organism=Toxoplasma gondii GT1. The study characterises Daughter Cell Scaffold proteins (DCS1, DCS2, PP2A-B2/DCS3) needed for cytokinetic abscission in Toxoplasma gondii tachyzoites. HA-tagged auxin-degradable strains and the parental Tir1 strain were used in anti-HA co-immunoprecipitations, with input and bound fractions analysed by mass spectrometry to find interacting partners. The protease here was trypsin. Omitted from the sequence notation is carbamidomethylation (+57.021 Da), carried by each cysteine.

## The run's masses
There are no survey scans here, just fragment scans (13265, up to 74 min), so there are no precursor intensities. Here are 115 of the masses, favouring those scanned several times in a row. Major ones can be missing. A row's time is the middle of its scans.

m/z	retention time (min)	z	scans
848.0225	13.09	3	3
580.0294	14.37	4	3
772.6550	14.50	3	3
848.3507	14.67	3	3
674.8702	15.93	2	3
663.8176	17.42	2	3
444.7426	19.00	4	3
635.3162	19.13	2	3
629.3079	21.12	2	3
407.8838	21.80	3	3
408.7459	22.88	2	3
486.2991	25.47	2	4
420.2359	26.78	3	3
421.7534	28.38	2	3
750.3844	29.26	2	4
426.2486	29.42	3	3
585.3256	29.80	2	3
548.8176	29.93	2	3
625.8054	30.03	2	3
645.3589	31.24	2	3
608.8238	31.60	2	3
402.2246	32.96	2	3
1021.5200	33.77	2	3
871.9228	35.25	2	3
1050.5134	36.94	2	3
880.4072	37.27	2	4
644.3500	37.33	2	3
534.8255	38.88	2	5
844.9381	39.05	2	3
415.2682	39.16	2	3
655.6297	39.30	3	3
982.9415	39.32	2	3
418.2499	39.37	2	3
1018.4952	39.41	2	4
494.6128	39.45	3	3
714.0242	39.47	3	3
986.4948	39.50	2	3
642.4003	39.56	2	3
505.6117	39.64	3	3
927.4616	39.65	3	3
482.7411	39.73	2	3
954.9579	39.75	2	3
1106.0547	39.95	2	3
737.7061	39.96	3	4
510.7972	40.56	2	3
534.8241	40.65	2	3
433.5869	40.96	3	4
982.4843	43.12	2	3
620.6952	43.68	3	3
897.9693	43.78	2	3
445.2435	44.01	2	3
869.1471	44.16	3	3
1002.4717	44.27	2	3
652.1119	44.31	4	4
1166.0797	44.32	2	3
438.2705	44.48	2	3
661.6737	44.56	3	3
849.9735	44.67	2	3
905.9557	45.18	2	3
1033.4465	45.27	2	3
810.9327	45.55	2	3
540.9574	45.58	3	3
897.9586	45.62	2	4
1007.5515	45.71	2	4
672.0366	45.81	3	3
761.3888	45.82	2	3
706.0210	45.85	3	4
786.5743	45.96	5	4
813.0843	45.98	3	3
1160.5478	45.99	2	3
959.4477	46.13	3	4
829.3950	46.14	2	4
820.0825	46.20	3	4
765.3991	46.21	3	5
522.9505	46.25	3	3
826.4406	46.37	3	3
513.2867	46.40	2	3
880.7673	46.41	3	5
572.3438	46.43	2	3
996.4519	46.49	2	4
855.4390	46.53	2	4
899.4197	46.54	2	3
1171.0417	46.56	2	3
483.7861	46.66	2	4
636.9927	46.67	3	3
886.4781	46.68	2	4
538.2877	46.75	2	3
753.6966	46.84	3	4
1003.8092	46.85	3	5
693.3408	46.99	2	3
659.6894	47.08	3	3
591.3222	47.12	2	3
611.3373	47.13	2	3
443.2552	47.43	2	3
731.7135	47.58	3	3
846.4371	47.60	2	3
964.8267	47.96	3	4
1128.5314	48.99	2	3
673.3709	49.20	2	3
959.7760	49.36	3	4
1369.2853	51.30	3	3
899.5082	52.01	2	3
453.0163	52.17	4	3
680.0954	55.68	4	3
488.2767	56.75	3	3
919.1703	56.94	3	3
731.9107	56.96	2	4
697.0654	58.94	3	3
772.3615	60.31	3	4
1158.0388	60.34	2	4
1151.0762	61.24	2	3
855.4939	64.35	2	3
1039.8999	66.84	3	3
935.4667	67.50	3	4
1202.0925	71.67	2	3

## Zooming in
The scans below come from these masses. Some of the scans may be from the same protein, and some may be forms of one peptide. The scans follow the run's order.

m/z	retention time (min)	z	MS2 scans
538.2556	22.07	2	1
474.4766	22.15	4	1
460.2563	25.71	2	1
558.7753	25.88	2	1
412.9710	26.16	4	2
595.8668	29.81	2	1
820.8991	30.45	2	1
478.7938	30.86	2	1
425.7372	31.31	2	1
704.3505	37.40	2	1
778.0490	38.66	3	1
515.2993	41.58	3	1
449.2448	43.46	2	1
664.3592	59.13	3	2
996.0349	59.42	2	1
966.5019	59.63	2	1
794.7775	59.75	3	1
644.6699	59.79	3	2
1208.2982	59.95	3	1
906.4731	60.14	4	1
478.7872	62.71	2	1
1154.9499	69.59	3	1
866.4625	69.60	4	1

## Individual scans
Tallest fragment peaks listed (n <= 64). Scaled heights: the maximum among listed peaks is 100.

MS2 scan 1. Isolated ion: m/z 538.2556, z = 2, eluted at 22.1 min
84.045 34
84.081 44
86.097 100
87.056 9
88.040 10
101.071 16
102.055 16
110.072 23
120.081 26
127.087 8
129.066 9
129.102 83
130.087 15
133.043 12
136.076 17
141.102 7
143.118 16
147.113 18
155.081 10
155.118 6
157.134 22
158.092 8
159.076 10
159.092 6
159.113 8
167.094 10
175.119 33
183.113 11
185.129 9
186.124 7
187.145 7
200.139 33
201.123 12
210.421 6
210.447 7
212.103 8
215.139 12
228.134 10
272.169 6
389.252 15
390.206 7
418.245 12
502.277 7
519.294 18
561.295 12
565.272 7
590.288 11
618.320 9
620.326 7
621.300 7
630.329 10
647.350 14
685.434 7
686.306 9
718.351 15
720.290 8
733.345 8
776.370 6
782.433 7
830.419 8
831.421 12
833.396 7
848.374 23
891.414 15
Peak identities:
  175.119 y1
  390.206 y4
  618.320 y6
  733.345 y7
  848.374 y8
  228.134 b2
  686.306 b6
  158.092 y1-NH3
  87.056 a1
  200.139 a2
  84.045 imm E-H2O
  86.097 imm L/I
  88.040 imm D
  102.055 imm E
Suggested sequence: NLDDVESGAR - 99%
From: Transmembrane protein (TGGT1_217530, S7WHL7)

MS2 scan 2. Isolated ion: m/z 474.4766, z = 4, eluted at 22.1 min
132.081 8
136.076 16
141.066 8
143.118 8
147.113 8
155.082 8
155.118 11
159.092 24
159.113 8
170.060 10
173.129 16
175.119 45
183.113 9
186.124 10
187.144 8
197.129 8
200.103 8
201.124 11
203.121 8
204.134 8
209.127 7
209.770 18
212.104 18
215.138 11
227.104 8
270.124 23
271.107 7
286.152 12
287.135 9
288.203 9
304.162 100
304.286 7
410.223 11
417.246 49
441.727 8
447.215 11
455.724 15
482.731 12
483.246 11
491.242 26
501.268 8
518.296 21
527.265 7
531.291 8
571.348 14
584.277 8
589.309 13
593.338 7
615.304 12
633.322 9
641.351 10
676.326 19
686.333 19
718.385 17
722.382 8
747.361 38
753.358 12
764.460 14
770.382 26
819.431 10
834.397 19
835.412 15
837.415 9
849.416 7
Peak identities: -
Suggested sequence: none found

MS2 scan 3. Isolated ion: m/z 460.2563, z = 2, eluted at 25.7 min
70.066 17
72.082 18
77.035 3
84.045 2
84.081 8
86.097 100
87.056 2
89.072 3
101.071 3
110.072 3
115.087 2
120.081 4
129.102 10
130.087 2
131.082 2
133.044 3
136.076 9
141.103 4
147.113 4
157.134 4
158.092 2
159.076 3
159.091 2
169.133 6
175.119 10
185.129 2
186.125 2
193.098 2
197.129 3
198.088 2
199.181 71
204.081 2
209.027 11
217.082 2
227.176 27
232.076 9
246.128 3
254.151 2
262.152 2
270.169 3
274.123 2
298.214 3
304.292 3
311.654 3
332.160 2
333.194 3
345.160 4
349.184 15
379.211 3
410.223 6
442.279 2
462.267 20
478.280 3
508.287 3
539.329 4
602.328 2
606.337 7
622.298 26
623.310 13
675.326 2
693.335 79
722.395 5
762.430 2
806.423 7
Peak identities: -
Suggested sequence: not identified

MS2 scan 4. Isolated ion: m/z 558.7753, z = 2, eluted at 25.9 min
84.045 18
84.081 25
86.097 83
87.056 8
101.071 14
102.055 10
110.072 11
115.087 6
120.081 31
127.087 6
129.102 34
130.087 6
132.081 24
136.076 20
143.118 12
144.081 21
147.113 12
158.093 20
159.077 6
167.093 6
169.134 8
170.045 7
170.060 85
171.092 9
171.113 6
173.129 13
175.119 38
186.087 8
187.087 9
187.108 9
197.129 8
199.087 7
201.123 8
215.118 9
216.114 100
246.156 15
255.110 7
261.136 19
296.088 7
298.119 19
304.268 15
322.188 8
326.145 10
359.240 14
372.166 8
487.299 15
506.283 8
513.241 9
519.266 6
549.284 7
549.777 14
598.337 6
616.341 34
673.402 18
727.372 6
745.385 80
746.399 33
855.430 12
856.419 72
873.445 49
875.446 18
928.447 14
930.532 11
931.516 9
Peak identities: -
Suggested sequence: none found

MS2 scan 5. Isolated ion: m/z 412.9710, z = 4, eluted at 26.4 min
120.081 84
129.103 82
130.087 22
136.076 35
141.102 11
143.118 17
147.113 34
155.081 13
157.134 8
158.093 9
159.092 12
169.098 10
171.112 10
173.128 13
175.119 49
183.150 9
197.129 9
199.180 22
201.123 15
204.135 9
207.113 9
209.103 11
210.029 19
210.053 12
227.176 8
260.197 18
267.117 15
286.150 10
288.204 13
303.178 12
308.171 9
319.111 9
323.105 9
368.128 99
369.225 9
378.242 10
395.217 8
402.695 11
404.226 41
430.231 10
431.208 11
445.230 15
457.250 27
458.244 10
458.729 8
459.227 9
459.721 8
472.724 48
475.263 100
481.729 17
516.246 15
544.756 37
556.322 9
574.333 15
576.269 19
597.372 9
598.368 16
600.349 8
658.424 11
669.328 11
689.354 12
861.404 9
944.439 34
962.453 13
Peak identities: -
Suggested sequence: unassigned

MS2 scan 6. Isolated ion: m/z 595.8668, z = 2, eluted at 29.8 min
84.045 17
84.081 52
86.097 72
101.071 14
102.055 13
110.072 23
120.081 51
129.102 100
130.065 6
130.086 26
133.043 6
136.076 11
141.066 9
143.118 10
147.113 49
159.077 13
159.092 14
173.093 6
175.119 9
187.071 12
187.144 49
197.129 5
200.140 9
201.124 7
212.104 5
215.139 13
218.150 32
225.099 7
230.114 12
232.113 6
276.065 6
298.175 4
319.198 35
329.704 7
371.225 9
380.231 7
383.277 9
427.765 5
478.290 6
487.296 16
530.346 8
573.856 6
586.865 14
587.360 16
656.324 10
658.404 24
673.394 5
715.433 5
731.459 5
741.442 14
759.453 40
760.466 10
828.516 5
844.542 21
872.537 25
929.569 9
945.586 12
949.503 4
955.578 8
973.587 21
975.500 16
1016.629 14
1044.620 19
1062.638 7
Peak identities:
  147.113 y1
  218.150 y2
  319.198 y3
  383.277 b3
  530.346 b4
  658.404 b5
  329.704 b5^2+
  759.453 b6
  380.231 b6^2+
  872.537 b7
  973.587 b8
  487.296 b8^2+
  1044.620 b9
  129.102 y1-H2O
  130.086 y1-NH3
  200.140 y2-H2O
  201.124 y2-NH3
  741.442 b6-H2O
  371.225 b6-H2O^2+
  427.765 b7-H2O^2+
  955.578 b8-H2O
  478.290 b8-H2O^2+
  731.459 a6
  844.542 a7
  945.586 a8
  1016.629 a9
  586.865 p-H2O^2+
  173.093 int(TA)
  187.144 int(TI-CO)
  197.129 int(TI-H2O)
  212.104 int(QT-H2O)
  215.139 int(TI)
  230.114 int(QT)
  84.045 imm Q-NH3
  84.081 imm K-NH3
  86.097 imm L/I
  101.071 imm Q
  120.081 imm F
Suggested sequence: RLIFQTITAK - 99%
From: Putative 26S proteasome regulatory subunit 6b (TGGT1_229950, A0A125YVJ5)

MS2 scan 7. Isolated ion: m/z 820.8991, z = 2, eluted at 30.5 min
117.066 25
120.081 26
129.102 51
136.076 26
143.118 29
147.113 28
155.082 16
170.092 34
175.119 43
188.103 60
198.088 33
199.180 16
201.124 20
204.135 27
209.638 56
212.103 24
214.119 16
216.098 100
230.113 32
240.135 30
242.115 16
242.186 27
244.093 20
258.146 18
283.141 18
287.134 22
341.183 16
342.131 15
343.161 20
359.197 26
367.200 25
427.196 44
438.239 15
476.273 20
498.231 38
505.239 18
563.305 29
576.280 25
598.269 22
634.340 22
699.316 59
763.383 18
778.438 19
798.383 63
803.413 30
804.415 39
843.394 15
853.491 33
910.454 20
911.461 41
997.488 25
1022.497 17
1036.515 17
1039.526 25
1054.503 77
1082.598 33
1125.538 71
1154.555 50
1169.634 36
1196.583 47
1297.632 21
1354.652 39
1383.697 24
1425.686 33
Peak identities:
  147.113 y1
  204.135 y2
  367.200 y3
  438.239 y4
  598.269 y5
  699.316 y6
  798.383 y7
  911.461 y8
  1039.526 y9
  1154.555 y10
  258.146 b3
  359.197 b4
  129.102 y1-H2O
  1022.497 y9-NH3
  240.135 b3-H2O
  341.183 b4-H2O
  136.076 imm Y
Suggested sequence: ASVTQDQIVTCAYGK - 99%
From: SAG-related sequence SRS38B (TGGT1_267140, S7UH64)

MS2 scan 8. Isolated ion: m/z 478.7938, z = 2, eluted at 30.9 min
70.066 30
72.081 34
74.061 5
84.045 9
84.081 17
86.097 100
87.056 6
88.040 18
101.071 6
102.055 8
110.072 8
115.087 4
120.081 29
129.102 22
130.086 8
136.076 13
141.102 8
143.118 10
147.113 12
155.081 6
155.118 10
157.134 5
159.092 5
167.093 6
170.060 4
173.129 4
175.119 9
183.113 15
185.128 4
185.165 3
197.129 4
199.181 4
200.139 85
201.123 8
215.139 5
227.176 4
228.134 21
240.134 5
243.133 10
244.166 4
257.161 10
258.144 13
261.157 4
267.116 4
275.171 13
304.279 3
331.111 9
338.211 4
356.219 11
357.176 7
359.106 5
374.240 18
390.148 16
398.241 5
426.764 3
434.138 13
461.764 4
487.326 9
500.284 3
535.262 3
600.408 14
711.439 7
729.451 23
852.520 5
Peak identities:
  147.113 y1
  275.171 y2
  374.240 y3
  487.326 y4
  244.166 y4^2+
  600.408 y5
  729.451 y6
  228.134 b2
  357.176 b3
  129.102 y1-H2O
  130.086 y1-NH3
  257.161 y2-H2O
  258.144 y2-NH3
  711.439 y6-H2O
  87.056 a1
  200.139 a2
  199.181 int(LI-CO)
  215.139 int(IE-CO)
  227.176 int(LI)
  243.133 int(IE)
  356.219 int(IEL)
  72.081 imm V
  84.045 imm E-H2O
  84.081 imm K-NH3
  86.097 imm L/I
  101.071 imm Q
  102.055 imm E
Suggested sequence: NIELIVQK - 99%
From: AP complex subunit beta (TGGT1_240870, S7URG1)

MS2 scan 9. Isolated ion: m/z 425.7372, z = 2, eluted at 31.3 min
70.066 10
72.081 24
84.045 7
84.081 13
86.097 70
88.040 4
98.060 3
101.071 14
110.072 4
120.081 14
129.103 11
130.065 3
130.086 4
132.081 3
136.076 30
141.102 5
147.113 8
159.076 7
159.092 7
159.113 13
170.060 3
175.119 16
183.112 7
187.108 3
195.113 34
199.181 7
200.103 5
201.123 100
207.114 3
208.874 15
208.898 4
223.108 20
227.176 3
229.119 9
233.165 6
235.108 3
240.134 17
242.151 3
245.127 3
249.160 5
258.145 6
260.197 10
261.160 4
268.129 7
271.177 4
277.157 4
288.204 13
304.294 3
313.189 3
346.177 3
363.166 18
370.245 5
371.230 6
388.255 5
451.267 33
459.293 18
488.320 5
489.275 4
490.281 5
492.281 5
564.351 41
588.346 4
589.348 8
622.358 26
Peak identities:
  147.113 y1
  260.197 y2
  388.255 y3
  459.293 y4
  622.358 y5
  229.119 b2
  129.103 y1-H2O
  130.086 y1-NH3
  370.245 y3-H2O
  371.230 y3-NH3
  88.040 a1
  201.123 a2
  313.189 int(AQL)
  363.166 int(YAQ)
  84.045 imm Q-NH3
  84.081 imm K-NH3
  86.097 imm L/I
  101.071 imm Q
  136.076 imm Y
Suggested sequence: DLYAQLK - 80%; alternatively other - 20%
From: Putative 26S proteasome regulatory subunit 6b (TGGT1_229950, A0A125YVJ5), if the peptide is right

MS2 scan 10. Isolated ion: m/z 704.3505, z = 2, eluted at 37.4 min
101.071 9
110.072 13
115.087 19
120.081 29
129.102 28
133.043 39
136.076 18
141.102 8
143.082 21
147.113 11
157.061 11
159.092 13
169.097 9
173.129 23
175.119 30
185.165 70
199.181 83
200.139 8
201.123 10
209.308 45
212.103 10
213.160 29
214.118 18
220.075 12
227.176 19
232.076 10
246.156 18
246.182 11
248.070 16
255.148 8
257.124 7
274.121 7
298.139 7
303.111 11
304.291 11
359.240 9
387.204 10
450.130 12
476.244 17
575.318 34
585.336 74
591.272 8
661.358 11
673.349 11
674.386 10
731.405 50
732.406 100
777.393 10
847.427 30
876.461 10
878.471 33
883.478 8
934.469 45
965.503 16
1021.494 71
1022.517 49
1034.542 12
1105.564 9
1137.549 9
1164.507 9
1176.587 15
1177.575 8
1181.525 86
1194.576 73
Peak identities:
  175.119 y1
  359.240 y3
  585.336 y5
  732.406 y6
  847.427 y7
  934.469 y8
  1021.494 y9
  1181.525 y10
  591.272 y10^2+
  227.176 b2
  387.204 b3
  1164.507 y10-NH3
  199.181 a2
  298.139 int(PEA)
  450.130 int(CSSD)
  120.081 imm F
  133.043 imm C(cam)
Suggested sequence: LICSSDFPEAIR - 99%
From: Aspartate carbamoyltransferase (TGGT1_291640, A0A125YIT2)

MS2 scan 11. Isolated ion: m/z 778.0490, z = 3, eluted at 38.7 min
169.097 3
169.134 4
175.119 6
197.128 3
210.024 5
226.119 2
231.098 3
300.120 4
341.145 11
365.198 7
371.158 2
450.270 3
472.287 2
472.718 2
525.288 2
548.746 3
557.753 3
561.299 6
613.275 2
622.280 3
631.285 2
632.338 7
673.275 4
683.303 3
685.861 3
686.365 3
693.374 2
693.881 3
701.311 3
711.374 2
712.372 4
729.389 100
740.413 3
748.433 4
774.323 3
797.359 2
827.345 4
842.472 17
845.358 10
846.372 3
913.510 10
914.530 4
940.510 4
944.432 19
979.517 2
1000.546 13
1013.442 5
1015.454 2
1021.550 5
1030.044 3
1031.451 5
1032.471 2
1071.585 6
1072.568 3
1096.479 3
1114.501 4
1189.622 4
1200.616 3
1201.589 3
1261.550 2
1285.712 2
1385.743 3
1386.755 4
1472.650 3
Peak identities:
  175.119 y1
  561.299 y5
  632.338 y6
  729.389 y7
  365.198 y7^2+
  842.472 y8
  913.510 y9
  1000.546 y10
  1071.585 y11
  1200.616 y12
  673.275 b5
  774.323 b6
  845.358 b7
  944.432 b8
  472.718 b8^2+
  1031.451 b9
  1261.550 b11
  631.285 b11^2+
  711.374 y7-H2O
  712.372 y7-NH3
  827.345 b7-H2O
  1013.442 b9-H2O
  1114.501 b10-H2O
  557.753 b10-H2O^2+
  622.280 b11-H2O^2+
  701.311 b13-H2O^2+
  1472.650 b14-H2O
  169.097 int(PA)
  231.098 int(TE)
Suggested sequence: FDCHLTAVSTEASALPASVAER - 99%
From: Aspartate carbamoyltransferase (TGGT1_291640, A0A125YIT2)

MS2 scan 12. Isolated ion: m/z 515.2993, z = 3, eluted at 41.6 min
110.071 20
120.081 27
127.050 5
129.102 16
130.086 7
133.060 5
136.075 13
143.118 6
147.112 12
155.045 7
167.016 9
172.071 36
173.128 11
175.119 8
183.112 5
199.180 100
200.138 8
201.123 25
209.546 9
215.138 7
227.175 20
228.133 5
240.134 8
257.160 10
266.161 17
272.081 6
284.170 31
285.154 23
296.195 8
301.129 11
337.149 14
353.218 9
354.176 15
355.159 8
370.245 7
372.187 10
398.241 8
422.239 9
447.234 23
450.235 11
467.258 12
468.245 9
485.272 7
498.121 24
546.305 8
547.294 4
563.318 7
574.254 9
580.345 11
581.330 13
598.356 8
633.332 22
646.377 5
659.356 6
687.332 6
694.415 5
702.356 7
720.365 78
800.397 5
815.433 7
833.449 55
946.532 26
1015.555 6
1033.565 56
Peak identities:
  147.112 y1
  284.170 y2
  447.234 y3
  546.305 y4
  633.332 y5
  720.365 y6
  833.449 y7
  946.532 y8
  1033.565 y9
  659.356 y12^2+
  227.175 b2
  398.241 b4
  598.356 b6
  129.102 y1-H2O
  130.086 y1-NH3
  266.161 y2-H2O
  702.356 y6-H2O
  815.433 y7-H2O
  1015.555 y9-H2O
  580.345 b6-H2O
  581.330 b6-NH3
  694.415 b7-NH3
  199.180 a2
  370.245 a4
  172.071 int(GN)
  173.128 int(IS-CO)
  183.112 int(IS-H2O)
  200.138 int(NI-CO)
  201.123 int(IS)
  228.133 int(NI)
  285.154 int(IGN)
  301.129 int(YH)
  372.187 int(GNIS)
  110.071 imm H
  136.075 imm Y
Suggested sequence: LIGNISLLSSVYHK - 99%
From: AP complex subunit beta (TGGT1_240870, S7URG1)

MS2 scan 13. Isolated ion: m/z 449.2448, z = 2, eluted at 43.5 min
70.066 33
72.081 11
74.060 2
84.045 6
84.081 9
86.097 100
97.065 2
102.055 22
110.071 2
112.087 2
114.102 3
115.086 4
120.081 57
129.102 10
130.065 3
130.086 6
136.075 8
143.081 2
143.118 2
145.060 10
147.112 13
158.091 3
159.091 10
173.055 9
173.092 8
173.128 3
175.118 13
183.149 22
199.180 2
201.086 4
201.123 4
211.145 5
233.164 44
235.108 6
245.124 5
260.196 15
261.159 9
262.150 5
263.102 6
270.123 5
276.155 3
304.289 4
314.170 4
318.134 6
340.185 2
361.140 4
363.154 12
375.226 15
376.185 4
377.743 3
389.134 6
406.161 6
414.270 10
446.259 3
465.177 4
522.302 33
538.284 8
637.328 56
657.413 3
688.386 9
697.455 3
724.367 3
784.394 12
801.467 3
Peak identities:
  175.118 y1
  262.150 y2
  522.302 y4
  637.328 y5
  784.394 y6
  261.159 b2
  376.185 b3
  158.091 y1-NH3
  245.124 y2-NH3
  233.164 a2
  173.128 int(LS-CO)
  201.123 int(LS)
  235.108 int(FD-CO)
  263.102 int(FD)
  86.097 imm L/I
  112.087 imm R-NH3
  120.081 imm F
Suggested sequence: LFDFLSR - 95%
From: Shikimate dehydrogenase substrate binding domain-containing protein (TGGT1_307040, S7US13)

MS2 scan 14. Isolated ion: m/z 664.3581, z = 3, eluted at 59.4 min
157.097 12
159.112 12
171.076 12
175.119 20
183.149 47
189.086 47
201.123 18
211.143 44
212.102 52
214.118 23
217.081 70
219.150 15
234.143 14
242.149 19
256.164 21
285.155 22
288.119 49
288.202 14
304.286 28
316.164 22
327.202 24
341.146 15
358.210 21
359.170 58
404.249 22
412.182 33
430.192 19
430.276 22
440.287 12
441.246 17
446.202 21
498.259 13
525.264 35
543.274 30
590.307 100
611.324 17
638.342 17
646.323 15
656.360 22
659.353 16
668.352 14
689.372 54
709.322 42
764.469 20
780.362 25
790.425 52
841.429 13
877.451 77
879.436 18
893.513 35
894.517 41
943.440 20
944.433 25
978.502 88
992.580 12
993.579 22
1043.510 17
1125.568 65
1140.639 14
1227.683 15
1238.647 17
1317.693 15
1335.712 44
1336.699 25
Peak identities:
  175.119 y1
  288.202 y2
  430.276 y4
  590.307 y5
  689.372 y6
  790.425 y7
  877.451 y8
  978.502 y9
  1125.568 y10
  1238.647 y11
  1335.712 y12
  668.352 y12^2+
  217.081 b2
  288.119 b3
  430.192 b5
  543.274 b6
  656.360 b7
  611.324 y11-NH3^2+
  1317.693 y12-H2O
  659.353 y12-H2O^2+
  341.146 b4-H2O
  412.182 b5-H2O
  525.264 b6-H2O
  638.342 b7-H2O
  189.086 a2
  183.149 int(LP-CO)
  201.123 int(TV)
  211.143 int(LP)
  214.118 int(AAA)
  256.164 int(AAL)
  327.202 int(AAAL)
  358.210 int(PLF)
Suggested sequence: SEAAALLPLFTSTVCAALR - 99%
From: AP complex subunit beta (TGGT1_240870, S7URG1)

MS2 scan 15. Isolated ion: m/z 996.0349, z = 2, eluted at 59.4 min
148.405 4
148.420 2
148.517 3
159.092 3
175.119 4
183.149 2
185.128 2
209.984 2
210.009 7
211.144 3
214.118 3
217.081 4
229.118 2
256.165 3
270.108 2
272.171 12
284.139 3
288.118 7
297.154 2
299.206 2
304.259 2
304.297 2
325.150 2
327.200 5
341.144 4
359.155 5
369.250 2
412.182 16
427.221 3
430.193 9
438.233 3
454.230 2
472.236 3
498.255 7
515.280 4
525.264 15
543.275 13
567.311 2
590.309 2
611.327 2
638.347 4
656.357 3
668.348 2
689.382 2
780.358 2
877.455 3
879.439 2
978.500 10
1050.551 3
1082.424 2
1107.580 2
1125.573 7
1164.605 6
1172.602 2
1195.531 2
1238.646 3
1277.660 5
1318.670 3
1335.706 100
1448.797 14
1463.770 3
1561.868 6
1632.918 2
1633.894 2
The same neutral mass as scan 14, in a different charge state and at about the same time. Shared peaks include scan 14's y5, y6, y8, y9, y10, y11, y12 and y12^2+.
Peak identities:
  175.119 y1
  590.309 y5
  689.382 y6
  877.455 y8
  978.500 y9
  1125.573 y10
  1238.646 y11
  1335.706 y12
  668.348 y12^2+
  1448.797 y13
  1561.868 y14
  1632.918 y15
  217.081 b2
  288.118 b3
  359.155 b4
  430.193 b5
  543.275 b6
  656.357 b7
  1318.670 y12-NH3
  270.108 b3-H2O
  341.144 b4-H2O
  412.182 b5-H2O
  525.264 b6-H2O
  638.347 b7-H2O
  515.280 a6
  183.149 int(LP-CO)
  185.128 int(AL)
  211.144 int(LP)
  214.118 int(AAA)
  256.165 int(AAL)
  327.200 int(AAAL)
  369.250 int(AALL)
Suggested sequence: SEAAALLPLFTSTVCAALR - 99%
From: AP complex subunit beta (TGGT1_240870, S7URG1)

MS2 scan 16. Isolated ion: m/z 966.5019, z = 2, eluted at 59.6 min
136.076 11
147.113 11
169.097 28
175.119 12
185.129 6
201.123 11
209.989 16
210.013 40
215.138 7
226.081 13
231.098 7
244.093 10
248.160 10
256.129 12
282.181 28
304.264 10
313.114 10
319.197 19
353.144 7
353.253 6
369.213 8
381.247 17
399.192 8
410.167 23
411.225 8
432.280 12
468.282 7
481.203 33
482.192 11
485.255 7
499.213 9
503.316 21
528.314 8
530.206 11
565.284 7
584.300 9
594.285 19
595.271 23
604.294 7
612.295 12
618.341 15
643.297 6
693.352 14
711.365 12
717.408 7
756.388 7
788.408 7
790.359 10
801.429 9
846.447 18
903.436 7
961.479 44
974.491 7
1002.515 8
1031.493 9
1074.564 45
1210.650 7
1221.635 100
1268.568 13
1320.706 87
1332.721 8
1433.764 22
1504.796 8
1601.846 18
Peak identities:
  147.113 y1
  248.160 y2
  319.197 y3
  432.280 y4
  503.316 y5
  618.341 y6
  717.408 y7
  846.447 y8
  961.479 y9
  1074.564 y10
  1221.635 y11
  1320.706 y12
  1433.764 y13
  801.429 y15^2+
  244.093 b2
  499.213 b5
  612.295 b6
  711.365 b7
  226.081 b2-H2O
  313.114 b3-H2O
  410.167 b4-H2O
  481.203 b5-H2O
  482.192 b5-NH3
  594.285 b6-H2O
  595.271 b6-NH3
  693.352 b7-H2O
  584.300 a6
  169.097 int(PA)
  185.129 int(AI)
  256.129 int(SPA)
  282.181 int(PAI)
  369.213 int(SPAI)
  381.247 int(PAIV)
  528.314 int(PAIVF)
Suggested sequence: ENSPAIVFIDEVDAIATK - 99%
From: Putative 26S proteasome regulatory subunit 6b (TGGT1_229950, A0A125YVJ5)

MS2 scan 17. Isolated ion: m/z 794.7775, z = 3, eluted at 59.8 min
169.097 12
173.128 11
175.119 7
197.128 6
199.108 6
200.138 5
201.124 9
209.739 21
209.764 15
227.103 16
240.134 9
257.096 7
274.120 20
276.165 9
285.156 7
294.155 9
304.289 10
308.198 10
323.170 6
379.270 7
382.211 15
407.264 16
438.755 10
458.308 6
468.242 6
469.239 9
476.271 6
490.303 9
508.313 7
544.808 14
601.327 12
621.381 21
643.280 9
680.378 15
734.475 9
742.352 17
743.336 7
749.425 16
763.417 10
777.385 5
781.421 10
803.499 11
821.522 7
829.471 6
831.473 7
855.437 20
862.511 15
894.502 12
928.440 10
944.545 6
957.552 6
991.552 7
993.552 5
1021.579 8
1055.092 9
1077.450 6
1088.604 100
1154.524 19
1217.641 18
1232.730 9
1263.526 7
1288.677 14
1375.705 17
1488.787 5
Peak identities:
  175.119 y1
  458.308 y4
  749.425 y6
  862.511 y7
  991.552 y8
  1088.604 y9
  544.808 y9^2+
  1217.641 y10
  1288.677 y11
  1375.705 y12
  1488.787 y13
  1055.092 y19^2+
  274.120 b2
  680.378 b6
  781.421 b7
  894.502 b8
  763.417 b7-H2O
  173.128 int(VT-CO)
  199.108 int(EP-CO)
  201.124 int(VT)
  227.103 int(EP)
  407.264 int(PPLV)
  468.242 int(PEIQ)
Suggested sequence: LCPPLVTLLSAEPEIQYVALR - 99%
From: AP complex subunit beta (TGGT1_240870, S7URG1)

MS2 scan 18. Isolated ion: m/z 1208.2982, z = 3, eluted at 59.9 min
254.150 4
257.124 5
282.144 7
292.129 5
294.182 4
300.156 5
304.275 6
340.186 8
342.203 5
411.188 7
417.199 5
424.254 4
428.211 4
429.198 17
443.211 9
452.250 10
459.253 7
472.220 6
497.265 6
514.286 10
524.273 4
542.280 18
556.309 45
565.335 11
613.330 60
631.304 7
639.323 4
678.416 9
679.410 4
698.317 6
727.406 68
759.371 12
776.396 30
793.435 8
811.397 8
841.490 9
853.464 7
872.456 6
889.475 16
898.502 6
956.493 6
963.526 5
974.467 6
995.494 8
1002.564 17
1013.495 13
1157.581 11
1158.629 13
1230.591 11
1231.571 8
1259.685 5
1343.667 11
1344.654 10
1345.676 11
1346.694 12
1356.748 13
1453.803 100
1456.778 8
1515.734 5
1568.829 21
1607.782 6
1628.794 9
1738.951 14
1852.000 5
Peak identities:
  459.253 y5
  556.309 y6
  613.330 y7
  776.396 y8
  889.475 y9
  1002.564 y10
  1259.685 y13
  1356.748 y14
  1453.803 y15
  727.406 y15^2+
  1568.829 y16
  1738.951 y18
  1852.000 y19
  300.156 b3
  429.198 b4
  542.280 b5
  853.464 b8
  1013.495 b9
  1515.734 b13
  759.371 y8-NH3
  872.456 y9-NH3
  282.144 b3-H2O
  411.188 b4-H2O
  524.273 b5-H2O
  995.494 b9-H2O
  514.286 a5
  257.124 int(QQ)
  292.129 int(YQ)
  340.186 int(ELP)
  342.203 int(VEL)
  452.250 int(PPTGV)
  472.220 int(PLTC)
  565.335 int(PPTGVL)
  631.304 int(PELYQ)
  698.317 int(PLTCPE)
Suggested sequence: EAVELPLTCPELYQQIGIDPPTGVLLYGPPGTGK - 99%
From: Putative 26S proteasome regulatory subunit 6b (TGGT1_229950, A0A125YVJ5)

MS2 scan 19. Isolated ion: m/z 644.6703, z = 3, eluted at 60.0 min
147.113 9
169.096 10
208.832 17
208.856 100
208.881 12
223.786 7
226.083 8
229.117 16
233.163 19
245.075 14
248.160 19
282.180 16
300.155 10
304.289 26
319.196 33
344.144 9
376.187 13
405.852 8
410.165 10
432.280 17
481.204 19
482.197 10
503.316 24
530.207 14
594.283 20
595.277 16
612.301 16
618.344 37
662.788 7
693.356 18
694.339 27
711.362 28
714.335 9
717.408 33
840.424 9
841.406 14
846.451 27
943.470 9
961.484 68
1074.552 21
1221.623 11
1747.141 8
Same neutral mass as scan 16, in a different charge state and at about the same time. Shared peaks include scan 16's y4, y5, y6, y7, y8, y9, y10 and y11.
Peak identities:
  147.113 y1
  248.160 y2
  319.196 y3
  432.280 y4
  503.316 y5
  618.344 y6
  717.408 y7
  846.451 y8
  961.484 y9
  1074.552 y10
  1221.623 y11
  612.301 b6
  711.362 b7
  943.470 y9-H2O
  226.083 b2-H2O
  410.165 b4-H2O
  481.204 b5-H2O
  594.283 b6-H2O
  595.277 b6-NH3
  693.356 b7-H2O
  694.339 b7-NH3
  840.424 b8-H2O
  841.406 b8-NH3
  169.096 int(PA)
  229.117 int(ID)
  245.075 int(DE)
  282.180 int(PAI)
  300.155 int(DAI)
  344.144 int(DEV)
  376.187 int(FID)
Suggested sequence: ENSPAIVFIDEVDAIATK - 99%
From: Putative 26S proteasome regulatory subunit 6b (TGGT1_229950, A0A125YVJ5)

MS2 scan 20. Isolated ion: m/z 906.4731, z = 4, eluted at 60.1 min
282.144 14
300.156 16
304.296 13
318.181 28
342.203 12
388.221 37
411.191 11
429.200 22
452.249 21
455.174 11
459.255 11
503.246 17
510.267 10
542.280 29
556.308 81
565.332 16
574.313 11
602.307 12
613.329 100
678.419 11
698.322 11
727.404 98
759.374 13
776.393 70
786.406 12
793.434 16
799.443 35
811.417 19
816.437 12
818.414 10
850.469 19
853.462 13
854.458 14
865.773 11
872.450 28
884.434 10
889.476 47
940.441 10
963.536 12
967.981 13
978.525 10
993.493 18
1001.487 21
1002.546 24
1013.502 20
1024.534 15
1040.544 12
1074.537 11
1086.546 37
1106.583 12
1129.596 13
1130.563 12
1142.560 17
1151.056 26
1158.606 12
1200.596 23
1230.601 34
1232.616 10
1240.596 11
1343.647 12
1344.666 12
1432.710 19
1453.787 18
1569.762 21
Same neutral mass as scan 18, in a different charge state and at about the same time. Recurring here: scan 18's b9, y5, y6, y7, y8, y9, y15 and y15^2+.
Peak identities:
  459.255 y5
  556.308 y6
  613.329 y7
  776.393 y8
  889.476 y9
  1453.787 y15
  727.404 y15^2+
  300.156 b3
  429.200 b4
  542.280 b5
  853.462 b8
  1013.502 b9
  759.374 y8-NH3
  872.450 y9-NH3
  282.144 b3-H2O
  411.191 b4-H2O
  342.203 int(VEL)
  452.249 int(PPTGV)
  503.246 int(PELY)
  565.332 int(PPTGVL)
  854.458 b8 13C
Suggested sequence: EAVELPLTCPELYQQIGIDPPTGVLLYGPPGTGK - 90%
From: Putative 26S proteasome regulatory subunit 6b (TGGT1_229950, A0A125YVJ5)

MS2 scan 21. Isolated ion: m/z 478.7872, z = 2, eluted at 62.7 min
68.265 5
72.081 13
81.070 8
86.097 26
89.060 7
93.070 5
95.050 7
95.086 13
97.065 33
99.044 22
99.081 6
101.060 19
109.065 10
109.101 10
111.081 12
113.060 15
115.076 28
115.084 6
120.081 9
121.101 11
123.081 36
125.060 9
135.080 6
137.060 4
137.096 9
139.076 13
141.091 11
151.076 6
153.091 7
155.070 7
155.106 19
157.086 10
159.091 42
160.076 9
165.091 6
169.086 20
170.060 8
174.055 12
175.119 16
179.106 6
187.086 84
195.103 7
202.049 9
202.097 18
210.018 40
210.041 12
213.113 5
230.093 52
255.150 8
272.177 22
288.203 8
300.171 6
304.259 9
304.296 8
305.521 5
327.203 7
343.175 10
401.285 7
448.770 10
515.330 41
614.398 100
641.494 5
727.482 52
Peak identities: -
Suggested sequence: no reliable match

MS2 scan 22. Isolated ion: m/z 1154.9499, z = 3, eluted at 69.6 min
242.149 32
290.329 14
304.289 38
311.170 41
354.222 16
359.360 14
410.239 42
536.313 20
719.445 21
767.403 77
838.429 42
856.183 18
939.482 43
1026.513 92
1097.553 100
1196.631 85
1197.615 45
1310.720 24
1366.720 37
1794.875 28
Peak identities:
  536.313 y4
  767.403 y7
  838.429 y8
  939.482 y9
  1026.513 y10
  1097.553 y11
  1196.631 y12
  1366.720 y14
  1794.875 y18
  242.149 b2
  311.170 b3-H2O
  410.239 b4-H2O
  719.445 b7-H2O
Suggested sequence: IQSVPLVIGQFMELINANEGIVASTAGSSYVVR - 90%
From: Putative 26S proteasome regulatory subunit 6b (TGGT1_229950, A0A125YVJ5)

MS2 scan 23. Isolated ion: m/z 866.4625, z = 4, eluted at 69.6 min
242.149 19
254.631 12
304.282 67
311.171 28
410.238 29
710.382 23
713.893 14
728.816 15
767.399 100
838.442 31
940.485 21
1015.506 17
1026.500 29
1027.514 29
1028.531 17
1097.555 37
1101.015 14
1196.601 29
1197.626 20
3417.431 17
The same neutral mass as scan 22, in a different charge state and at about the same time. The peaks in common include that scan's b2, y7, y8 and y11.
Peak identities:
  710.382 y6
  767.399 y7
  838.442 y8
  1097.555 y11
  242.149 b2
  311.171 b3-H2O
  410.238 b4-H2O
Suggested sequence: IQSVPLVIGQFMELINANEGIVASTAGSSYVVR - 60%; alternatively other - 40%
From: Putative 26S proteasome regulatory subunit 6b (TGGT1_229950, A0A125YVJ5), if the peptide is right

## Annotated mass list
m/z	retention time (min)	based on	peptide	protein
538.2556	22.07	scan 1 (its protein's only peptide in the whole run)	NLDDVESGAR	Transmembrane protein (S7WHL7) (rests on one peptide)
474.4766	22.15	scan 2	unlabelled	-
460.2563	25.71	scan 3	unlabelled	-
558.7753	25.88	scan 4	unlabelled	-
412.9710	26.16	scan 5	unlabelled	-
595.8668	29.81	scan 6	RLIFQTITAK	Putative 26S proteasome regulatory subunit 6b (A0A125YVJ5)
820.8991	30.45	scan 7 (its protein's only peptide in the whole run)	ASVTQDQIVTCAYGK	SAG-related sequence SRS38B (S7UH64) (rests on one peptide)
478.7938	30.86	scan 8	NIELIVQK	AP complex subunit beta (S7URG1)
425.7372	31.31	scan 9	DLYAQLK (uncertain)	Putative 26S proteasome regulatory subunit 6b (A0A125YVJ5), if the peptide is right
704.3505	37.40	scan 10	LICSSDFPEAIR	Aspartate carbamoyltransferase (A0A125YIT2)
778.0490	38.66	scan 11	FDCHLTAVSTEASALPASVAER	Aspartate carbamoyltransferase (A0A125YIT2)
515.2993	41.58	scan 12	LIGNISLLSSVYHK	AP complex subunit beta (S7URG1)
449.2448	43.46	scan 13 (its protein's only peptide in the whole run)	LFDFLSR	Shikimate dehydrogenase substrate binding domain-containing protein (S7US13) (rests on one peptide)
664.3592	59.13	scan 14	SEAAALLPLFTSTVCAALR	AP complex subunit beta (S7URG1)
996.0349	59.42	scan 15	SEAAALLPLFTSTVCAALR	AP complex subunit beta (S7URG1)
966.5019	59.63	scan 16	ENSPAIVFIDEVDAIATK	Putative 26S proteasome regulatory subunit 6b (A0A125YVJ5)
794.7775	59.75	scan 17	LCPPLVTLLSAEPEIQYVALR	AP complex subunit beta (S7URG1)
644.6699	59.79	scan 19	ENSPAIVFIDEVDAIATK	Putative 26S proteasome regulatory subunit 6b (A0A125YVJ5)
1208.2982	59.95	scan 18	EAVELPLTCPELYQQIGIDPPTGVLLYGPPGTGK	Putative 26S proteasome regulatory subunit 6b (A0A125YVJ5)
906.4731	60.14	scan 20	EAVELPLTCPELYQQIGIDPPTGVLLYGPPGTGK	Putative 26S proteasome regulatory subunit 6b (A0A125YVJ5)
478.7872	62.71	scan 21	unlabelled	-
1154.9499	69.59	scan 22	IQSVPLVIGQFMELINANEGIVASTAGSSYVVR	Putative 26S proteasome regulatory subunit 6b (A0A125YVJ5)
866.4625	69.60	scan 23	IQSVPLVIGQFMELINANEGIVASTAGSSYVVR (uncertain)	Putative 26S proteasome regulatory subunit 6b (A0A125YVJ5), if the peptide is right

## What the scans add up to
- Scans 6, 16, 18, 19, 20 and 22: 4 peptides of Putative 26S proteasome regulatory subunit 6b (TGGT1_229950, A0A125YVJ5). These scans cover residues 72-104, 169-202, 246-263 and 332-341 of its 409 residues. Scans 9 and 23 may belong here too.
- Scans 8, 12, 14, 15 and 17: 4 peptides of AP complex subunit beta (TGGT1_240870, S7URG1). These scans cover residues 286-314, 565-578 and 901-919 of its 924 residues.
- Scans 10 and 11: 2 peptides of Aspartate carbamoyltransferase (TGGT1_291640, A0A125YIT2). These scans cover residues 272-293 and 309-320 of its 423 residues.